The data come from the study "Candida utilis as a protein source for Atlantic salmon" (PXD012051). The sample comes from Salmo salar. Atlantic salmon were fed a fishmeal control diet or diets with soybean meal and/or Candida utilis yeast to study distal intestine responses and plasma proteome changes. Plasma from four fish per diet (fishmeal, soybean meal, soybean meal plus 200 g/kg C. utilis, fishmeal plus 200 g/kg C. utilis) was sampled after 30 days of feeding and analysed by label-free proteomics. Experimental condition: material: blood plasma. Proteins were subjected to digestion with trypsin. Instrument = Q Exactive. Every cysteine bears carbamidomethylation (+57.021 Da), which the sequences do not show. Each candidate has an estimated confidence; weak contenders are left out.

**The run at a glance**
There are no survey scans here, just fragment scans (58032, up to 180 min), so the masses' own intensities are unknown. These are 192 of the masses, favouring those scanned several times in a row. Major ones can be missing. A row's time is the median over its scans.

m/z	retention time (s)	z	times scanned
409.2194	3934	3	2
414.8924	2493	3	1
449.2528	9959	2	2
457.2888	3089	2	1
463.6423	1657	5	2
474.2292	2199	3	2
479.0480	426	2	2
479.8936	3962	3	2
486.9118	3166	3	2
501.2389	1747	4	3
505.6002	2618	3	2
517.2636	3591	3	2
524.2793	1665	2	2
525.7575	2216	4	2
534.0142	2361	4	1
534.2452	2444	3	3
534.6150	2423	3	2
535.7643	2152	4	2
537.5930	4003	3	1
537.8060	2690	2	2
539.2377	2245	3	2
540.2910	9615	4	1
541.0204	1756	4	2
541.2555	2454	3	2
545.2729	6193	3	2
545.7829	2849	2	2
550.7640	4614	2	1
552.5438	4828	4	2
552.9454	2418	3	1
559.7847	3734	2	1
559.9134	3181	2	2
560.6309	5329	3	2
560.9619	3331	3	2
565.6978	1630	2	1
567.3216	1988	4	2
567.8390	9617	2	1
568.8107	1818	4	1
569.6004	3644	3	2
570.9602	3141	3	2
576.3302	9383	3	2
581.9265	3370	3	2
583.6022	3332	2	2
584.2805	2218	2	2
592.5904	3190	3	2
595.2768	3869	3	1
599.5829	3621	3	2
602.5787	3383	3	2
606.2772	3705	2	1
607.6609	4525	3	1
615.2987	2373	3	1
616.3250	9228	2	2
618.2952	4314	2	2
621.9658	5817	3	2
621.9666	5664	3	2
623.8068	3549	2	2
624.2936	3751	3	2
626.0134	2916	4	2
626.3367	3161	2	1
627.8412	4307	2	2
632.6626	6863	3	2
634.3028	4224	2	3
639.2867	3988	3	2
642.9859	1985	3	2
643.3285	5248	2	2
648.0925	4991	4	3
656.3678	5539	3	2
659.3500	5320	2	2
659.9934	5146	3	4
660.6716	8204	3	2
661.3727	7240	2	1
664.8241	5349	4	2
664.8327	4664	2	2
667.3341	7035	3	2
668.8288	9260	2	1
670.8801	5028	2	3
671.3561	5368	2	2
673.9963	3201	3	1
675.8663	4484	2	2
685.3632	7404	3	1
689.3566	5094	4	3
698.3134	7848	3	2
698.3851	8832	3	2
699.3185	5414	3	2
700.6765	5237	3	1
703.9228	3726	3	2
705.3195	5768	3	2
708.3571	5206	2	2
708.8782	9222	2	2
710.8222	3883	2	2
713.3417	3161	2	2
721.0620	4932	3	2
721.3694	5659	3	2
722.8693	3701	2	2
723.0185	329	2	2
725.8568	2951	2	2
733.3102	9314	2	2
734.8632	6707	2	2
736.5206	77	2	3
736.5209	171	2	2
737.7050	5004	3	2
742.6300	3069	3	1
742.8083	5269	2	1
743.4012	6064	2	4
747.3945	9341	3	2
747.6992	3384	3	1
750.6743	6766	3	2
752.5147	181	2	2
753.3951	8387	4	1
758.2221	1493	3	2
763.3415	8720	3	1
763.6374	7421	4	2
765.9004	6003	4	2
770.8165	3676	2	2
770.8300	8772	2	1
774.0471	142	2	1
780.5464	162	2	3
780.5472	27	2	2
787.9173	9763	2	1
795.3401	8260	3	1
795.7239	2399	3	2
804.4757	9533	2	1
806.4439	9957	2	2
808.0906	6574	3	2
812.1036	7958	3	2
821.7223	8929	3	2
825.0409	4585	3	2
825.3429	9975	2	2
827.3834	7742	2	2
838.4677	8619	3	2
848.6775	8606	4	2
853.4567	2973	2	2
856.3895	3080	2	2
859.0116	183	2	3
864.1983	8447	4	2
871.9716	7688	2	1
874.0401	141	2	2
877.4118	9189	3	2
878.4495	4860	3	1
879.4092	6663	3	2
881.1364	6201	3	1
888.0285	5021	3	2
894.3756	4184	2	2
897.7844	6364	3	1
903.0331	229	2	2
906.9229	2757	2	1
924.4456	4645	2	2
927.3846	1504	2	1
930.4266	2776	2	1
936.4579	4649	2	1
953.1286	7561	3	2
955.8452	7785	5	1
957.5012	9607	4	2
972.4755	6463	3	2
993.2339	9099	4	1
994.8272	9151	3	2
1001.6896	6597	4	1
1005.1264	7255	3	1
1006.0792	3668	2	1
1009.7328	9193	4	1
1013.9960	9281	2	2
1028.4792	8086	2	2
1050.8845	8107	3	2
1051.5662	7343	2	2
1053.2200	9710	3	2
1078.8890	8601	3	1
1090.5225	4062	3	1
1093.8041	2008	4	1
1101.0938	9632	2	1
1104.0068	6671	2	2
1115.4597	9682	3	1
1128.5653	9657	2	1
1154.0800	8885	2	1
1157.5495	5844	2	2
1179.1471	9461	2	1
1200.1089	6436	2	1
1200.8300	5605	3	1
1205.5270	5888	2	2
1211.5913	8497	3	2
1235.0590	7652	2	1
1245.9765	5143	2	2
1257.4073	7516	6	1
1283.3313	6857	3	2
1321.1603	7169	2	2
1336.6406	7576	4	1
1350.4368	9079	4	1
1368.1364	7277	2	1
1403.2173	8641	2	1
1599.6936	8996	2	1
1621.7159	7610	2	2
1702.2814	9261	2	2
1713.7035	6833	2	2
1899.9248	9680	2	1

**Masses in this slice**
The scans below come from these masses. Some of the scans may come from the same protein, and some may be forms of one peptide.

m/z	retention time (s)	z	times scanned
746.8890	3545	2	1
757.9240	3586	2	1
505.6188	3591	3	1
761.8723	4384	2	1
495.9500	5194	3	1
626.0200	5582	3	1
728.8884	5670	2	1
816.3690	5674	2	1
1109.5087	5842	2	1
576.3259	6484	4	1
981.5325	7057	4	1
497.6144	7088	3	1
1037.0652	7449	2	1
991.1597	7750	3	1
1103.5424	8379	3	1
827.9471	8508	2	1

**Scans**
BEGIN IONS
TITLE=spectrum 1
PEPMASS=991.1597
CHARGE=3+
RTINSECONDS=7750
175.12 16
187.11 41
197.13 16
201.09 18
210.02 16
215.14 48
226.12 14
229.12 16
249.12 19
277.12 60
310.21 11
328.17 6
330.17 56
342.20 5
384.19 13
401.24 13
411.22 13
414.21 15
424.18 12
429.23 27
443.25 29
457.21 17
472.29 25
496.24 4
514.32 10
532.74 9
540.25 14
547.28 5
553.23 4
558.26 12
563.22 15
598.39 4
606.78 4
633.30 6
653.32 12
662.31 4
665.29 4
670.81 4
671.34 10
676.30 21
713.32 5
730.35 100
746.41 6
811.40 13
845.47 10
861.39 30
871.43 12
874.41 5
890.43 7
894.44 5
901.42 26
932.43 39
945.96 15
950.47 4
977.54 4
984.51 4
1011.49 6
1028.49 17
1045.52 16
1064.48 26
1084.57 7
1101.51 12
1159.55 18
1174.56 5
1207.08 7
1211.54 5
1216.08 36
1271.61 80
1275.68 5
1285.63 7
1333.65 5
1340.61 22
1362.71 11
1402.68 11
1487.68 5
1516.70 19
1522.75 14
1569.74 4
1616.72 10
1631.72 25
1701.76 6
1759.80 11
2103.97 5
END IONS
Fragment annotation: {"y1 +R": 175.12, "y5": 633.30, "y6 +P": 730.35, "y7 +M": 861.39, "y8 +A": 932.43, "y9 +L": 1045.52, "y10 +E": 1174.56, "y11 +P": 1271.61, "y13 +NM": 1516.70, "y14 +D": 1631.72, "y15 +K": 1759.80, "b2 +IT": 215.14, "b4 +LD": 443.25, "y3-17": 384.19, "y9-17": 1028.49, "b2-18": 197.13, "b3-18": 310.21, "internal VPM": 328.17, "internal TLD": 330.17, "internal TLDV": 429.23, "internal PMVE": 457.21, "internal PMVET": 558.26, "internal PMVETL": 671.34}
Proposed sequence: ITLDVPMVETLKDNMPELAMPTMPER - very high

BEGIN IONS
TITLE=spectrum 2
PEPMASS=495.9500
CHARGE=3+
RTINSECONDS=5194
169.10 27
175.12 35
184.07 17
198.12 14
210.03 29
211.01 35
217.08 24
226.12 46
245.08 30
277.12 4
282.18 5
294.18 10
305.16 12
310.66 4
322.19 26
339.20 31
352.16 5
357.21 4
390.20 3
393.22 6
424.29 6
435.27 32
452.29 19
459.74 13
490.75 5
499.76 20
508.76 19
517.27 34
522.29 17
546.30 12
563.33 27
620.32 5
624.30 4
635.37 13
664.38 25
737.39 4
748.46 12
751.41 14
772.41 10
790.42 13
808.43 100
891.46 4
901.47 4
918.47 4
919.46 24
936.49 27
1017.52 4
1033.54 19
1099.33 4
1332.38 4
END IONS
Fragment annotation: {"y1 +R": 175.12, "y2 +F": 322.19, "y3 +L": 435.27, "y4 +Q": 563.33, "y5 +T": 664.38, "y6 +S": 751.41, "y7 +G": 808.43, "y8 +Q": 936.49, "y9 +P": 1033.54, "y9^2": 517.27, "b5": 452.29, "y2-17": 305.16, "y4-17": 546.30, "y7-18": 790.42, "y8-18": 918.47, "y8-17": 919.46, "y8-18^2": 459.74, "y9-17^2": 508.76, "a5": 424.29, "internal PA": 169.10, "internal PQ-28": 198.12, "internal PQ": 226.12, "internal IPA": 282.18, "internal GIPA": 339.20}
Proposed sequence: LGIPAPQGSTQLFR via the M+1 peak - high

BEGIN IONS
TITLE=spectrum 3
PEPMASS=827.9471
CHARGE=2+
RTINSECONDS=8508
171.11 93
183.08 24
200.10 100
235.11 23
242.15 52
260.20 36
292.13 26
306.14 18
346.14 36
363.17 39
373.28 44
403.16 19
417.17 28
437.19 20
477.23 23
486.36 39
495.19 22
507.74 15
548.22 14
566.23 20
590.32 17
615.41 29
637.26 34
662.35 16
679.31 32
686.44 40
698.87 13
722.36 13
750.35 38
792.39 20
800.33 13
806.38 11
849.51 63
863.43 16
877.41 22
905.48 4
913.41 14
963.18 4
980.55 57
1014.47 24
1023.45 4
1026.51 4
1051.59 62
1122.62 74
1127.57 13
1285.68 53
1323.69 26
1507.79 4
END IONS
Fragment annotation: {"y2 +LK": 260.20, "y3 +L": 373.28, "y4 +I": 486.36, "y5 +E": 615.41, "y6 +A": 686.44, "y7 +Y": 849.51, "y8 +M": 980.55, "y9 +A": 1051.59, "y10 +A": 1122.62, "y11 +Y": 1285.68, "b2 +GI": 171.11, "b3 +A": 242.15, "b8": 806.38, "b10-17": 1023.45, "internal AQ": 200.10, "internal YA": 235.11, "internal QY": 292.13, "internal YAA": 306.14, "internal AQY": 363.17, "internal YAAM": 437.19, "internal YAEI": 477.23, "internal MYAE": 495.19}
Proposed sequence: GIAQYAAMYAEILLK - very high
Likely also present: WLILNTQQPDGIFNEFAPVIHAEMTGNVR/4 at m/z 828.42, with y8 877.41, y9 1014.47, y10 1127.57, y12 1323.69

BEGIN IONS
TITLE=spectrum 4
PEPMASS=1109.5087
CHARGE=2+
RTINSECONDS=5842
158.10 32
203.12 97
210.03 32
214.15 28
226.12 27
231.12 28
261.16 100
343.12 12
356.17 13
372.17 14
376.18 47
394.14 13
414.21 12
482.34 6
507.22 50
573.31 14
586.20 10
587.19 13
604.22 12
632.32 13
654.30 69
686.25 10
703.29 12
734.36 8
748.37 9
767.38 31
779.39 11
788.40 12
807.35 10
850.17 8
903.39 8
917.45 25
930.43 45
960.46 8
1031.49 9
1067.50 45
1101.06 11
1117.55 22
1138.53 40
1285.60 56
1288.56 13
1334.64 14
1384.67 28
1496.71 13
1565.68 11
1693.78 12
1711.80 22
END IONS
Fragment annotation: {"y2 +NK": 261.16, "y3 +D": 376.18, "y4 +M": 507.22, "y5 +F": 654.30, "y6 +I": 767.38, "y7 +Y": 930.43, "y8 +H": 1067.50, "y9 +A": 1138.53, "y10 +F": 1285.60, "y11 +V": 1384.67, "b2 +MV": 231.12, "b12": 1288.56, "b15 +YIF": 1711.80, "y12-17": 1496.71, "y12-18^2": 748.37, "b15-18": 1693.78, "a2": 203.12, "internal FAH": 356.17, "internal AHY": 372.17, "internal FMD": 394.14, "internal HYI": 414.21}
Proposed sequence: MVSGTDNEVFAHYIFMDNK - high

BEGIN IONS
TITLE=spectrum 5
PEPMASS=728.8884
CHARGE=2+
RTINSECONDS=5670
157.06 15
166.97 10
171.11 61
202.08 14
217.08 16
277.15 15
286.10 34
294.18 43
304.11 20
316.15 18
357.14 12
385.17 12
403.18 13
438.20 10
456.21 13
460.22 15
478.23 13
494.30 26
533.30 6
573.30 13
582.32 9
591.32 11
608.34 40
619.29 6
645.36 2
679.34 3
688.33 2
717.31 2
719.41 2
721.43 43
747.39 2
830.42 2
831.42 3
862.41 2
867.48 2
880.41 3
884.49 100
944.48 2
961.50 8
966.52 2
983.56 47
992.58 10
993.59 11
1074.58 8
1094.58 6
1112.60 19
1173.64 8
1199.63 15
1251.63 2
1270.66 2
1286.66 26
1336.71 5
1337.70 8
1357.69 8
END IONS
Fragment annotation: {"y2 +FK": 294.18, "y4 +SI": 494.30, "y5 +N": 608.34, "y6 +L": 721.43, "y7 +Y": 884.49, "y8 +V": 983.56, "y9 +E": 1112.60, "y10 +S": 1199.63, "y11 +S": 1286.66, "y12 +A": 1357.69, "b2 +VA": 171.11, "y2-17": 277.15, "y8-17": 966.52, "y9-18": 1094.58, "b5-18": 456.21, "b8-18": 831.42, "internal SE": 217.08, "internal SSE-18": 286.10, "internal SSE": 304.11, "internal SEV": 316.15, "internal SSEV": 403.18, "internal YLNS": 478.23}
Proposed sequence: VASSEVYLNSIFK - very high
Likely also present: SGGEYQLIYVLNQDTIKDK/3 at m/z 728.71, with b3 202.08, y8 961.50, y9 1074.58, y10 1173.64, y11 1336.71

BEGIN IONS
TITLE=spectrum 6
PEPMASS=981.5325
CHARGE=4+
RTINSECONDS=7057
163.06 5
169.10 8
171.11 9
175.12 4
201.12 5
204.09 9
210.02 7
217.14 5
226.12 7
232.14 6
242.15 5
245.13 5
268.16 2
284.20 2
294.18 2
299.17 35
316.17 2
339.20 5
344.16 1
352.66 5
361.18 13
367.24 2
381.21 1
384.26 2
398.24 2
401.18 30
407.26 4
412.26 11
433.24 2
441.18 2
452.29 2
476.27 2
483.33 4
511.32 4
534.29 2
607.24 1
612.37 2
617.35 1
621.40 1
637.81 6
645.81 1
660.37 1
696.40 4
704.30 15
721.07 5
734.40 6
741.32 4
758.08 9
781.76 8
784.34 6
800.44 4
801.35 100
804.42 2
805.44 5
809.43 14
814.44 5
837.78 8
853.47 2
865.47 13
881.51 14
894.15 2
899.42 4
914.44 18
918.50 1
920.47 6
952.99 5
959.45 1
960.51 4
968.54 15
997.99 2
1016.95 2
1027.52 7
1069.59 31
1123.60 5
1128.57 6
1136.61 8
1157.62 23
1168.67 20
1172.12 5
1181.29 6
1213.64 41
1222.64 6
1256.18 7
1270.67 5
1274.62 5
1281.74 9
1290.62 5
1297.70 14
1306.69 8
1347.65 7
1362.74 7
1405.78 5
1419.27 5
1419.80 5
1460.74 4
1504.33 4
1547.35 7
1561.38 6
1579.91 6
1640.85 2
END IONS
Fragment annotation: {"y1 +R": 175.12, "y2 +G": 232.14, "y3 +E": 361.18, "y5 +MD": 607.24, "y6 +P": 704.30, "y6^2": 352.66, "y7 +P": 801.35, "y7^2": 401.18, "y8 +I": 914.44, "y9 +L": 1027.52, "y10 +T": 1128.57, "b2 +LG": 171.11, "b3 +I": 284.20, "b5 +PA": 452.29, "b29^2": 1504.33, "y3-17": 344.16, "y7-17": 784.34, "y24-17^2": 1297.70, "b7-17": 660.37, "b9-17": 804.42, "internal GIP": 268.16, "internal GIPA": 339.20, "internal PPMD": 441.18}
Proposed sequence: LGIPAPQGSTQLFRVSNRILTVTSGQATLIPPMDEGR via the M+2 peak - moderate / LGIPAPQGSTQLFRVSN(deam)RILTVTSGQATLIPPMDEGR via the M+1 peak - very low / LGIPAPQ(deam)GSTQLFRVSNRILTVTSGQATLIPPMDEGR via the M+1 peak - very low
Deamidation and a 13C precursor both add about 1 Da.

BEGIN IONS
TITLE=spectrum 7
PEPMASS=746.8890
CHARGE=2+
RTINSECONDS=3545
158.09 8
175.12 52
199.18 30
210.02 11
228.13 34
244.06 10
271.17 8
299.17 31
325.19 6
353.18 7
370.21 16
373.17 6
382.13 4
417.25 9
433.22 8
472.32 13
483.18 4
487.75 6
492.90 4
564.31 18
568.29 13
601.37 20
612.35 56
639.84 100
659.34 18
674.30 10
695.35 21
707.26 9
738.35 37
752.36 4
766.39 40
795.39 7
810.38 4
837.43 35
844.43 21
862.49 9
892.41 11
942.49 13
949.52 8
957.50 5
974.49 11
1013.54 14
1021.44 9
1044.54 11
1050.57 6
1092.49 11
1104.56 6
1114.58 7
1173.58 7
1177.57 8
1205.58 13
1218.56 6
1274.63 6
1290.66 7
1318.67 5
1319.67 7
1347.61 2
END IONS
Fragment annotation: {"y1 +R": 175.12, "y4 +AII": 472.32, "y5 +E": 601.37, "y11^2": 639.84, "b8": 892.41, "b10 +EA": 1092.49, "b11 +I": 1205.58, "b12 +I": 1318.67, "y1-17": 158.09, "y2-17": 271.17, "y8-17": 942.49, "y9-17": 1013.54, "y10-17": 1114.58, "a12": 1290.66, "b12 isotope": 1319.67}
Proposed sequence: VDFTASRDEAIIR - very high

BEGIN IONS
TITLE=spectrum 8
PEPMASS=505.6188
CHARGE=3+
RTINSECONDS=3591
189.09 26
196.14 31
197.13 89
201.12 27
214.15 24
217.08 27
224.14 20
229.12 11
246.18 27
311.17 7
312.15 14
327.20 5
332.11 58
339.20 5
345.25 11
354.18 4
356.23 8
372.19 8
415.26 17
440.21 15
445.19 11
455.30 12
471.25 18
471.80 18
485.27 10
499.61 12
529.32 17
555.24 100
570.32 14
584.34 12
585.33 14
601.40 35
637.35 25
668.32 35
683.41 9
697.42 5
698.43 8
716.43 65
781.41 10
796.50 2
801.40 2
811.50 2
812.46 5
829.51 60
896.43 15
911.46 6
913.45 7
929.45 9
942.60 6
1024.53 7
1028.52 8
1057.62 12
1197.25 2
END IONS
Fragment annotation: {"y2 +VK": 246.18, "y3 +V": 345.25, "y5 +KQ": 601.40, "y6 +D": 716.43, "y7 +L": 829.51, "y7^2": 415.26, "y8 +I": 942.60, "y8^2": 471.80, "y9 +D": 1057.62, "y9^2": 529.32, "y11^2 +SE": 637.35, "y4-18": 455.30, "y7-18": 811.50, "b2-18": 224.14, "b3-18": 311.17, "b3-17": 312.15, "b4-18": 440.21, "b5-18": 555.24, "b6-18": 668.32, "b7-18": 781.41, "b8-18": 896.43, "b9-18": 1024.53, "a2": 214.15, "p-18^3": 499.61, "internal SE-28": 189.09, "internal LS": 201.12, "internal SE": 217.08, "internal DI": 229.12, "internal QVV": 327.20, "internal SED": 332.11, "internal KQV": 356.23, "internal DKQ": 372.19, "internal LSED": 445.19, "internal DKQV": 471.25, "internal LDKQ": 485.27}
Proposed sequence: QLSEDILDKQVVK - very high

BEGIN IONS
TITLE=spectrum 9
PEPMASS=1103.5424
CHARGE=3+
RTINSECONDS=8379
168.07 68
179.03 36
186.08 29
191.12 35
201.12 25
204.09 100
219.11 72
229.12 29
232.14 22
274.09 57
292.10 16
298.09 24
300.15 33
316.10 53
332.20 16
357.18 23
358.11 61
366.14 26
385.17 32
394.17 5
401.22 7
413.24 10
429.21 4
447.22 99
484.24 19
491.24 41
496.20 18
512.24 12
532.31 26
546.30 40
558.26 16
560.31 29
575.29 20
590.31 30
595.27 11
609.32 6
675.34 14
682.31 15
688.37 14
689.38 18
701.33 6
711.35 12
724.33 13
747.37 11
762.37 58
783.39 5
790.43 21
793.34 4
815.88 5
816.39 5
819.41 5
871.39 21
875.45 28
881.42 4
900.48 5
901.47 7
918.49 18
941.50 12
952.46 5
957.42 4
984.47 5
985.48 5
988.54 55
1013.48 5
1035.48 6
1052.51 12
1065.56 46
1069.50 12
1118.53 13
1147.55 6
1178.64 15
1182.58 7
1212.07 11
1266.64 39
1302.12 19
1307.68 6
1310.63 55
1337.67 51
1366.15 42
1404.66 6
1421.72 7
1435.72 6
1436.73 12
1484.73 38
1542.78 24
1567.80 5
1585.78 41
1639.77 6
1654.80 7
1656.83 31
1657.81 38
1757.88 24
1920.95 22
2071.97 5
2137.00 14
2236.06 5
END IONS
Fragment annotation: {"y2 +GR": 232.14, "y5 +GKE": 546.30, "y6 +E": 675.34, "y7 +S": 762.37, "y8 +L": 875.45, "y9 +L": 988.54, "y11 +YD": 1266.64, "y12 +A": 1337.67, "y13 +F": 1484.73, "y14 +T": 1585.78, "y15 +A": 1656.83, "y16 +T": 1757.88, "y17 +Y": 1920.95, "y19 +SE": 2137.00, "y20 +V": 2236.06, "y20^2": 1118.53, "y24^2": 1310.63, "b2 +FA": 219.11, "b3 +L": 332.20, "b4 +D": 447.22, "b5 +I": 560.31, "b6 +Q": 688.37, "y14-18": 1567.80, "y15-17": 1639.77, "y17-17^2": 952.46, "y24-17^2": 1302.12, "y25-17^2": 1366.15, "b4-18": 429.21, "a2": 191.12, "a5": 532.31, "internal LS": 201.12, "internal LD": 229.12, "internal ALD": 300.15, "internal DIQ": 357.18, "internal PTGE": 385.17, "internal ALDI": 413.24, "internal PTGEV": 484.24}
Proposed sequence: FALDIQPTGEVSEYTATFAYDLLSEGKEGR via the M+1 peak - very high

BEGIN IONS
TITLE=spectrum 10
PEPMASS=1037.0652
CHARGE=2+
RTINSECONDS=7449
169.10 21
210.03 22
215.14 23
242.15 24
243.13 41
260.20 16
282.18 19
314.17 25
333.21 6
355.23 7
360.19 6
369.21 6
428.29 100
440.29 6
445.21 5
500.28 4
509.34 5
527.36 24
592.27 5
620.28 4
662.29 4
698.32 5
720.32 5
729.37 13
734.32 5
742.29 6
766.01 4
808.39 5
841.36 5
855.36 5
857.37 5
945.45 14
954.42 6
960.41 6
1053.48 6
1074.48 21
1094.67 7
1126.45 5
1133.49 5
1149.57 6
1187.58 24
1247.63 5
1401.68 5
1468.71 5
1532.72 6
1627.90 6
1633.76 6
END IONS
Fragment annotation: {"y2 +LK": 260.20, "y4 +PA": 428.29, "y5 +V": 527.36, "y10": 1094.67, "y15": 1627.90, "b2 +LE": 243.13, "b3 +A": 314.17, "b4 +M": 445.21, "b7 +SDS": 734.32, "b9-18": 960.41, "a2": 215.14, "internal PA": 169.10, "internal LQ": 242.15, "internal PAL": 282.18, "internal VQLV": 440.29}
Proposed sequence: LEAMSDSMLQVQLVVPALK via the M+1 peak - high

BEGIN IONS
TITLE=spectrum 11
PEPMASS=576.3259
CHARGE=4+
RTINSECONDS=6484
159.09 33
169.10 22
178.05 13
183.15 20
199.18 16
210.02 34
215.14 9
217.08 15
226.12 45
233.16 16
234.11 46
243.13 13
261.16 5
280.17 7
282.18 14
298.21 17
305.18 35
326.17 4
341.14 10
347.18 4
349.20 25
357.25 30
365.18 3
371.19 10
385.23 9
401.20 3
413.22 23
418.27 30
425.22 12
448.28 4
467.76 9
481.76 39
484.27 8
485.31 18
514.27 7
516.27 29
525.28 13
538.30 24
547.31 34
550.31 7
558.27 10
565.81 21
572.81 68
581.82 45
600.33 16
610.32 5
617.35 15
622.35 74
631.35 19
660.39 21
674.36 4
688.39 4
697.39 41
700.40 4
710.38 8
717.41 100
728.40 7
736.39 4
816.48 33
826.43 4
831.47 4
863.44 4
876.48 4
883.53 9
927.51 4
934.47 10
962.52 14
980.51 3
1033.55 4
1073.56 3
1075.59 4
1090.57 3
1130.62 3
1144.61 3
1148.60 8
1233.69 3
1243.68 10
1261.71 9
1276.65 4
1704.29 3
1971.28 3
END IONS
Fragment annotation: {"y3 +ASK": 305.18, "y4 +L": 418.27, "y5 +E": 547.31, "y6 +L": 660.39, "y7 +G": 717.41, "y8 +V": 816.48, "b3 +IPA": 282.18, "b4 +M": 413.22, "b7 +LTT": 728.40, "b9 +PH": 962.52, "b9^2": 481.76, "b10 +L": 1075.59, "b10^2": 538.30, "b11^2 +S": 581.82, "b12 +V": 1261.71, "b12^2": 631.35, "y9-17": 927.51, "b7-18": 710.38, "b11-18": 1144.61, "b11-18^2": 572.81, "b12-18": 1243.68, "b12-18^2": 622.35, "a2": 183.15, "a4": 385.23, "internal PA": 169.10, "internal LT": 215.14, "internal PQ": 226.12, "internal LE": 243.13, "internal ELAS": 401.20, "internal PAMLT": 514.27}
Proposed sequence: IPAMLTTPHLSVPQVGLELASK - very high

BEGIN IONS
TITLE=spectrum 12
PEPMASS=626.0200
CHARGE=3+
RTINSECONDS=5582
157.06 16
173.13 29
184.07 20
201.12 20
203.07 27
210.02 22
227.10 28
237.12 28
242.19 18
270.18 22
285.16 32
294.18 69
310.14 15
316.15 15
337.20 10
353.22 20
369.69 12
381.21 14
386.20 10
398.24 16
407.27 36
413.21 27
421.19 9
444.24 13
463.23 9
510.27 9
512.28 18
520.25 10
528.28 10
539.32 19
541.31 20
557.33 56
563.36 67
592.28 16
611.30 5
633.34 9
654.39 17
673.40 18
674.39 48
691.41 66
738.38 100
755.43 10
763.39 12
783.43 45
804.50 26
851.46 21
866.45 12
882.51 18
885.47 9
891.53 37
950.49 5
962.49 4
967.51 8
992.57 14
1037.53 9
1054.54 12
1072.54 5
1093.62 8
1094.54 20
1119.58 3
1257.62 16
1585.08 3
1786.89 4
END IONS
Fragment annotation: {"y2 +FK": 294.18, "y3 +I": 407.27, "y5 +GV": 563.36, "y6 +Q": 691.41, "y7 +I": 804.50, "y8 +S": 891.53, "y9 +T": 992.57, "y10 +T": 1093.62, "b2 +SD": 203.07, "b3 +I": 316.15, "b4 +K": 444.24, "b5 +L": 557.33, "b7 +PE": 783.43, "b10 +TTS": 1072.54, "y6-17": 674.39, "b5-18": 539.32, "b8-18": 866.45, "b9-18": 967.51, "b10-18": 1054.54, "a7": 755.43, "internal SI-28": 173.13, "internal SI": 201.12, "internal PE": 227.10, "internal IK": 242.19, "internal GVI": 270.18, "internal QGV": 285.16, "internal SIQG": 386.20, "internal IQGV": 398.24}
Proposed sequence: SDIKLPETTSIQGVIFK - very high
Likely also present: GKGQGILEVVTYYNELPEVHEK/4 at m/z 626.33, with y3 413.21, y4 512.28, b6 541.31, b7 654.39, y6 738.38, y7 851.46, b9 882.51, y10 1257.62

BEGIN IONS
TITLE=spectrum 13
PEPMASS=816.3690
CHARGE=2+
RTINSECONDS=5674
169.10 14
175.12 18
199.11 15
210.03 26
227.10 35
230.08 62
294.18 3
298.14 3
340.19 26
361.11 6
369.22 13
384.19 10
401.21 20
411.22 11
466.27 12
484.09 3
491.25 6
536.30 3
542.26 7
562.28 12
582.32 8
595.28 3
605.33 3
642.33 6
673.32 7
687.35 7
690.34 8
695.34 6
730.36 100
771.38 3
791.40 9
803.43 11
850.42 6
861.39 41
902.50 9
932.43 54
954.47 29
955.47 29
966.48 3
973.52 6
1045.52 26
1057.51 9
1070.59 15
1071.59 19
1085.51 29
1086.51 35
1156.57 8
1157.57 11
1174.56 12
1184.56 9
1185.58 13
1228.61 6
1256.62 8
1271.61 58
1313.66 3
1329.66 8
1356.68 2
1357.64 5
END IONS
Relative to scan 1, this peptide measures about 1339.73 Da lighter. Recurring here: scan 1's y1, y6, y7, y8, y9, y10 and y11.
Fragment annotation: {"y1 +R": 175.12, "y3 +PE": 401.21, "y6 +PTM": 730.36, "y7 +M": 861.39, "y8 +A": 932.43, "y9 +L": 1045.52, "y10 +E": 1174.56, "y11 +P": 1271.61, "b2 +DN": 230.08, "b3 +M": 361.11, "y3-17": 384.19, "internal PT": 199.11, "internal PE": 227.10, "internal PEL": 340.19, "internal PELA": 411.22, "internal PELAM": 542.26}
Proposed sequence: DNMPELAMPTMPER - very high

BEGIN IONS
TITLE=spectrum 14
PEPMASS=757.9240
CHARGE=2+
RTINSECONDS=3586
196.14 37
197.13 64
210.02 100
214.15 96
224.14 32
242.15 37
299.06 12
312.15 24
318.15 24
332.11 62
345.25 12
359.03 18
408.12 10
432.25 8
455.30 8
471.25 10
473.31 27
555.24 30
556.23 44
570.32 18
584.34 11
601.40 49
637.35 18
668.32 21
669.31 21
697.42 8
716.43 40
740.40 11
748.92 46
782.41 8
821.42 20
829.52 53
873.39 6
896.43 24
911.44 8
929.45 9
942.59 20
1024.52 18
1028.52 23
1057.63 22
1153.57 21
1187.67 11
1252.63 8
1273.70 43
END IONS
Same neutral mass as scan 8, at another charge and at about the same time. Shared peaks include that scan's y3, y5, y6, y7, y8, y9 and y11^2.
Fragment annotation: {"y3 +VVK": 345.25, "y4 +Q": 473.31, "y5 +K": 601.40, "y6 +D": 716.43, "y7 +L": 829.52, "y8 +I": 942.59, "y9 +D": 1057.63, "y11 +SE": 1273.70, "y11^2": 637.35, "b2 +QL": 242.15, "y4-18": 455.30, "b2-18": 224.14, "b3-17": 312.15, "b5-18": 555.24, "b5-17": 556.23, "b6-18": 668.32, "b6-17": 669.31, "b8-18": 896.43, "b10-17": 1153.57, "a2": 214.15, "p-18^2": 748.92, "internal SED": 332.11, "internal DKQV": 471.25}
Proposed sequence: QLSEDILDKQVVK - very high

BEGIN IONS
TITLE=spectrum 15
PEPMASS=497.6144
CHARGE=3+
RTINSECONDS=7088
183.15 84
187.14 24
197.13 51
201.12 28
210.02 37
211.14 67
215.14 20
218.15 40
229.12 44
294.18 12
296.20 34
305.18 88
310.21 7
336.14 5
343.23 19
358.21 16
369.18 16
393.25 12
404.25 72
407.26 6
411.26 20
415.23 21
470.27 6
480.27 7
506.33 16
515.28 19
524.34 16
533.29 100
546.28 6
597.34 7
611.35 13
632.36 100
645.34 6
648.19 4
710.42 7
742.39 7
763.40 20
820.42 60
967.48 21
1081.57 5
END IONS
Fragment annotation: {"y2 +AK": 218.15, "y3 +S": 305.18, "y4 +V": 404.25, "y5 +E": 533.29, "y6 +V": 632.36, "y7 +M": 763.40, "y8 +G": 820.42, "y9 +F": 967.48, "b2 +LT": 215.14, "b4 +VP": 411.26, "b5 +L": 524.34, "y2-17": 201.12, "y5-18": 515.28, "b2-18": 197.13, "b3-18": 296.20, "b4-18": 393.25, "b5-18": 506.33, "b7-18": 710.42, "a2": 187.14, "internal PL-28": 183.15, "internal PL": 211.14, "internal VE": 229.12, "internal VPL": 310.21, "internal FGM": 336.14, "internal PLF": 358.21, "internal PLFG": 415.23, "internal PLFGM": 546.28, "internal PLFGMV": 645.34}
Proposed sequence: LTVPLFGMVEVSAK - very high

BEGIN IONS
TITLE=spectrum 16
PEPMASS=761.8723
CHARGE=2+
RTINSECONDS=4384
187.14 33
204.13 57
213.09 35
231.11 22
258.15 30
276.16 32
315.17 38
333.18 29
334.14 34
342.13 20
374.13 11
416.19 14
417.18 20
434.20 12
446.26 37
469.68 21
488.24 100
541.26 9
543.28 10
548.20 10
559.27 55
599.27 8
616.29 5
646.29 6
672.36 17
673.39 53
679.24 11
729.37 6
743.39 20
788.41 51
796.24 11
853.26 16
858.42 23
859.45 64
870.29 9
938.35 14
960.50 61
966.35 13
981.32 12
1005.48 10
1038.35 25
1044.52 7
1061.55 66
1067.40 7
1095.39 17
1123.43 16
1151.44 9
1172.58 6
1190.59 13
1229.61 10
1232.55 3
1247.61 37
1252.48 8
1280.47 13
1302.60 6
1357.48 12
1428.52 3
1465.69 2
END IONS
Fragment annotation: {"y2 +GK": 204.13, "y4 +LE": 446.26, "y6 +LN": 673.39, "y7 +D": 788.41, "y8 +A": 859.45, "y9 +T": 960.50, "y10 +T": 1061.55, "y12 +GE": 1247.61, "y3-18": 315.17, "y5-17": 543.28, "y10-17": 1044.52, "y12-18": 1229.61, "b7-18": 646.29, "internal FGE": 334.14}
Proposed sequence: GAFGETTADLNLEGK - very high

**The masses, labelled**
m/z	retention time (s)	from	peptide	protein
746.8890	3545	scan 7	VDFTASRDEAIIR	Apolipoprotein B-100 (A0A1S3M854)
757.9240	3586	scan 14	QLSEDILDKQVVK	Apolipoprotein B-100 (A0A1S3M854)
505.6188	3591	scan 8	QLSEDILDKQVVK	Apolipoprotein B-100 (A0A1S3M854)
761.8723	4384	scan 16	GAFGETTADLNLEGK	Apolipoprotein B-100 (A0A1S3M854)
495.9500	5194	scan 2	LGIPAPQGSTQLFR via the M+1 peak	Apolipoprotein B-100 (A0A1S3M854)
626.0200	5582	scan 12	SDIKLPETTSIQGVIFK	Apolipoprotein B-100 (A0A1S3M854)
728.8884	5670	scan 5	VASSEVYLNSIFK	Apolipoprotein B-100 (A0A1S3M854)
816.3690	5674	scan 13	DNMPELAMPTMPER	Apolipoprotein B-100 (A0A1S3M854)
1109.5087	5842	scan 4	MVSGTDNEVFAHYIFMDNK	Apolipoprotein B-100 (A0A1S3M854)
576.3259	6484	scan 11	IPAMLTTPHLSVPQVGLELASK	Apolipoprotein B-100 (A0A1S3M854)
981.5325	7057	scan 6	LGIPAPQGSTQLFRVSNRILTVTSGQATLIPPMDEGR via the M+2 peak (uncertain)	Apolipoprotein B-100 (A0A1S3M854)
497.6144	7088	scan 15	LTVPLFGMVEVSAK	Apolipoprotein B-100 (A0A1S3M854)
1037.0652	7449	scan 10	LEAMSDSMLQVQLVVPALK via the M+1 peak	Apolipoprotein B-100 (A0A1S3M854)
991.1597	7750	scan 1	ITLDVPMVETLKDNMPELAMPTMPER	Apolipoprotein B-100 (A0A1S3M854)
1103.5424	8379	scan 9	FALDIQPTGEVSEYTATFAYDLLSEGKEGR via the M+1 peak	Apolipoprotein B-100 (A0A1S3M854)
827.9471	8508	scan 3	GIAQYAAMYAEILLK	Apolipoprotein B-100 (A0A1S3M854)

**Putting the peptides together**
- Scans 1, 2, 3, 4, 5, 6, 7, 8, 9, 10, 11, 12, 13, 14, 15 and 16: 15 peptides of Apolipoprotein B-100 (LOC106571178, A0A1S3M854). These scans cover residues 791-805, 815-833, 920-956, 997-1026, 1106-1124, 1145-1161, 1195-1207, 1230-1255, 1291-1312, 1327-1340, 1568-1580 and 1669-1696 of its 3313 residues.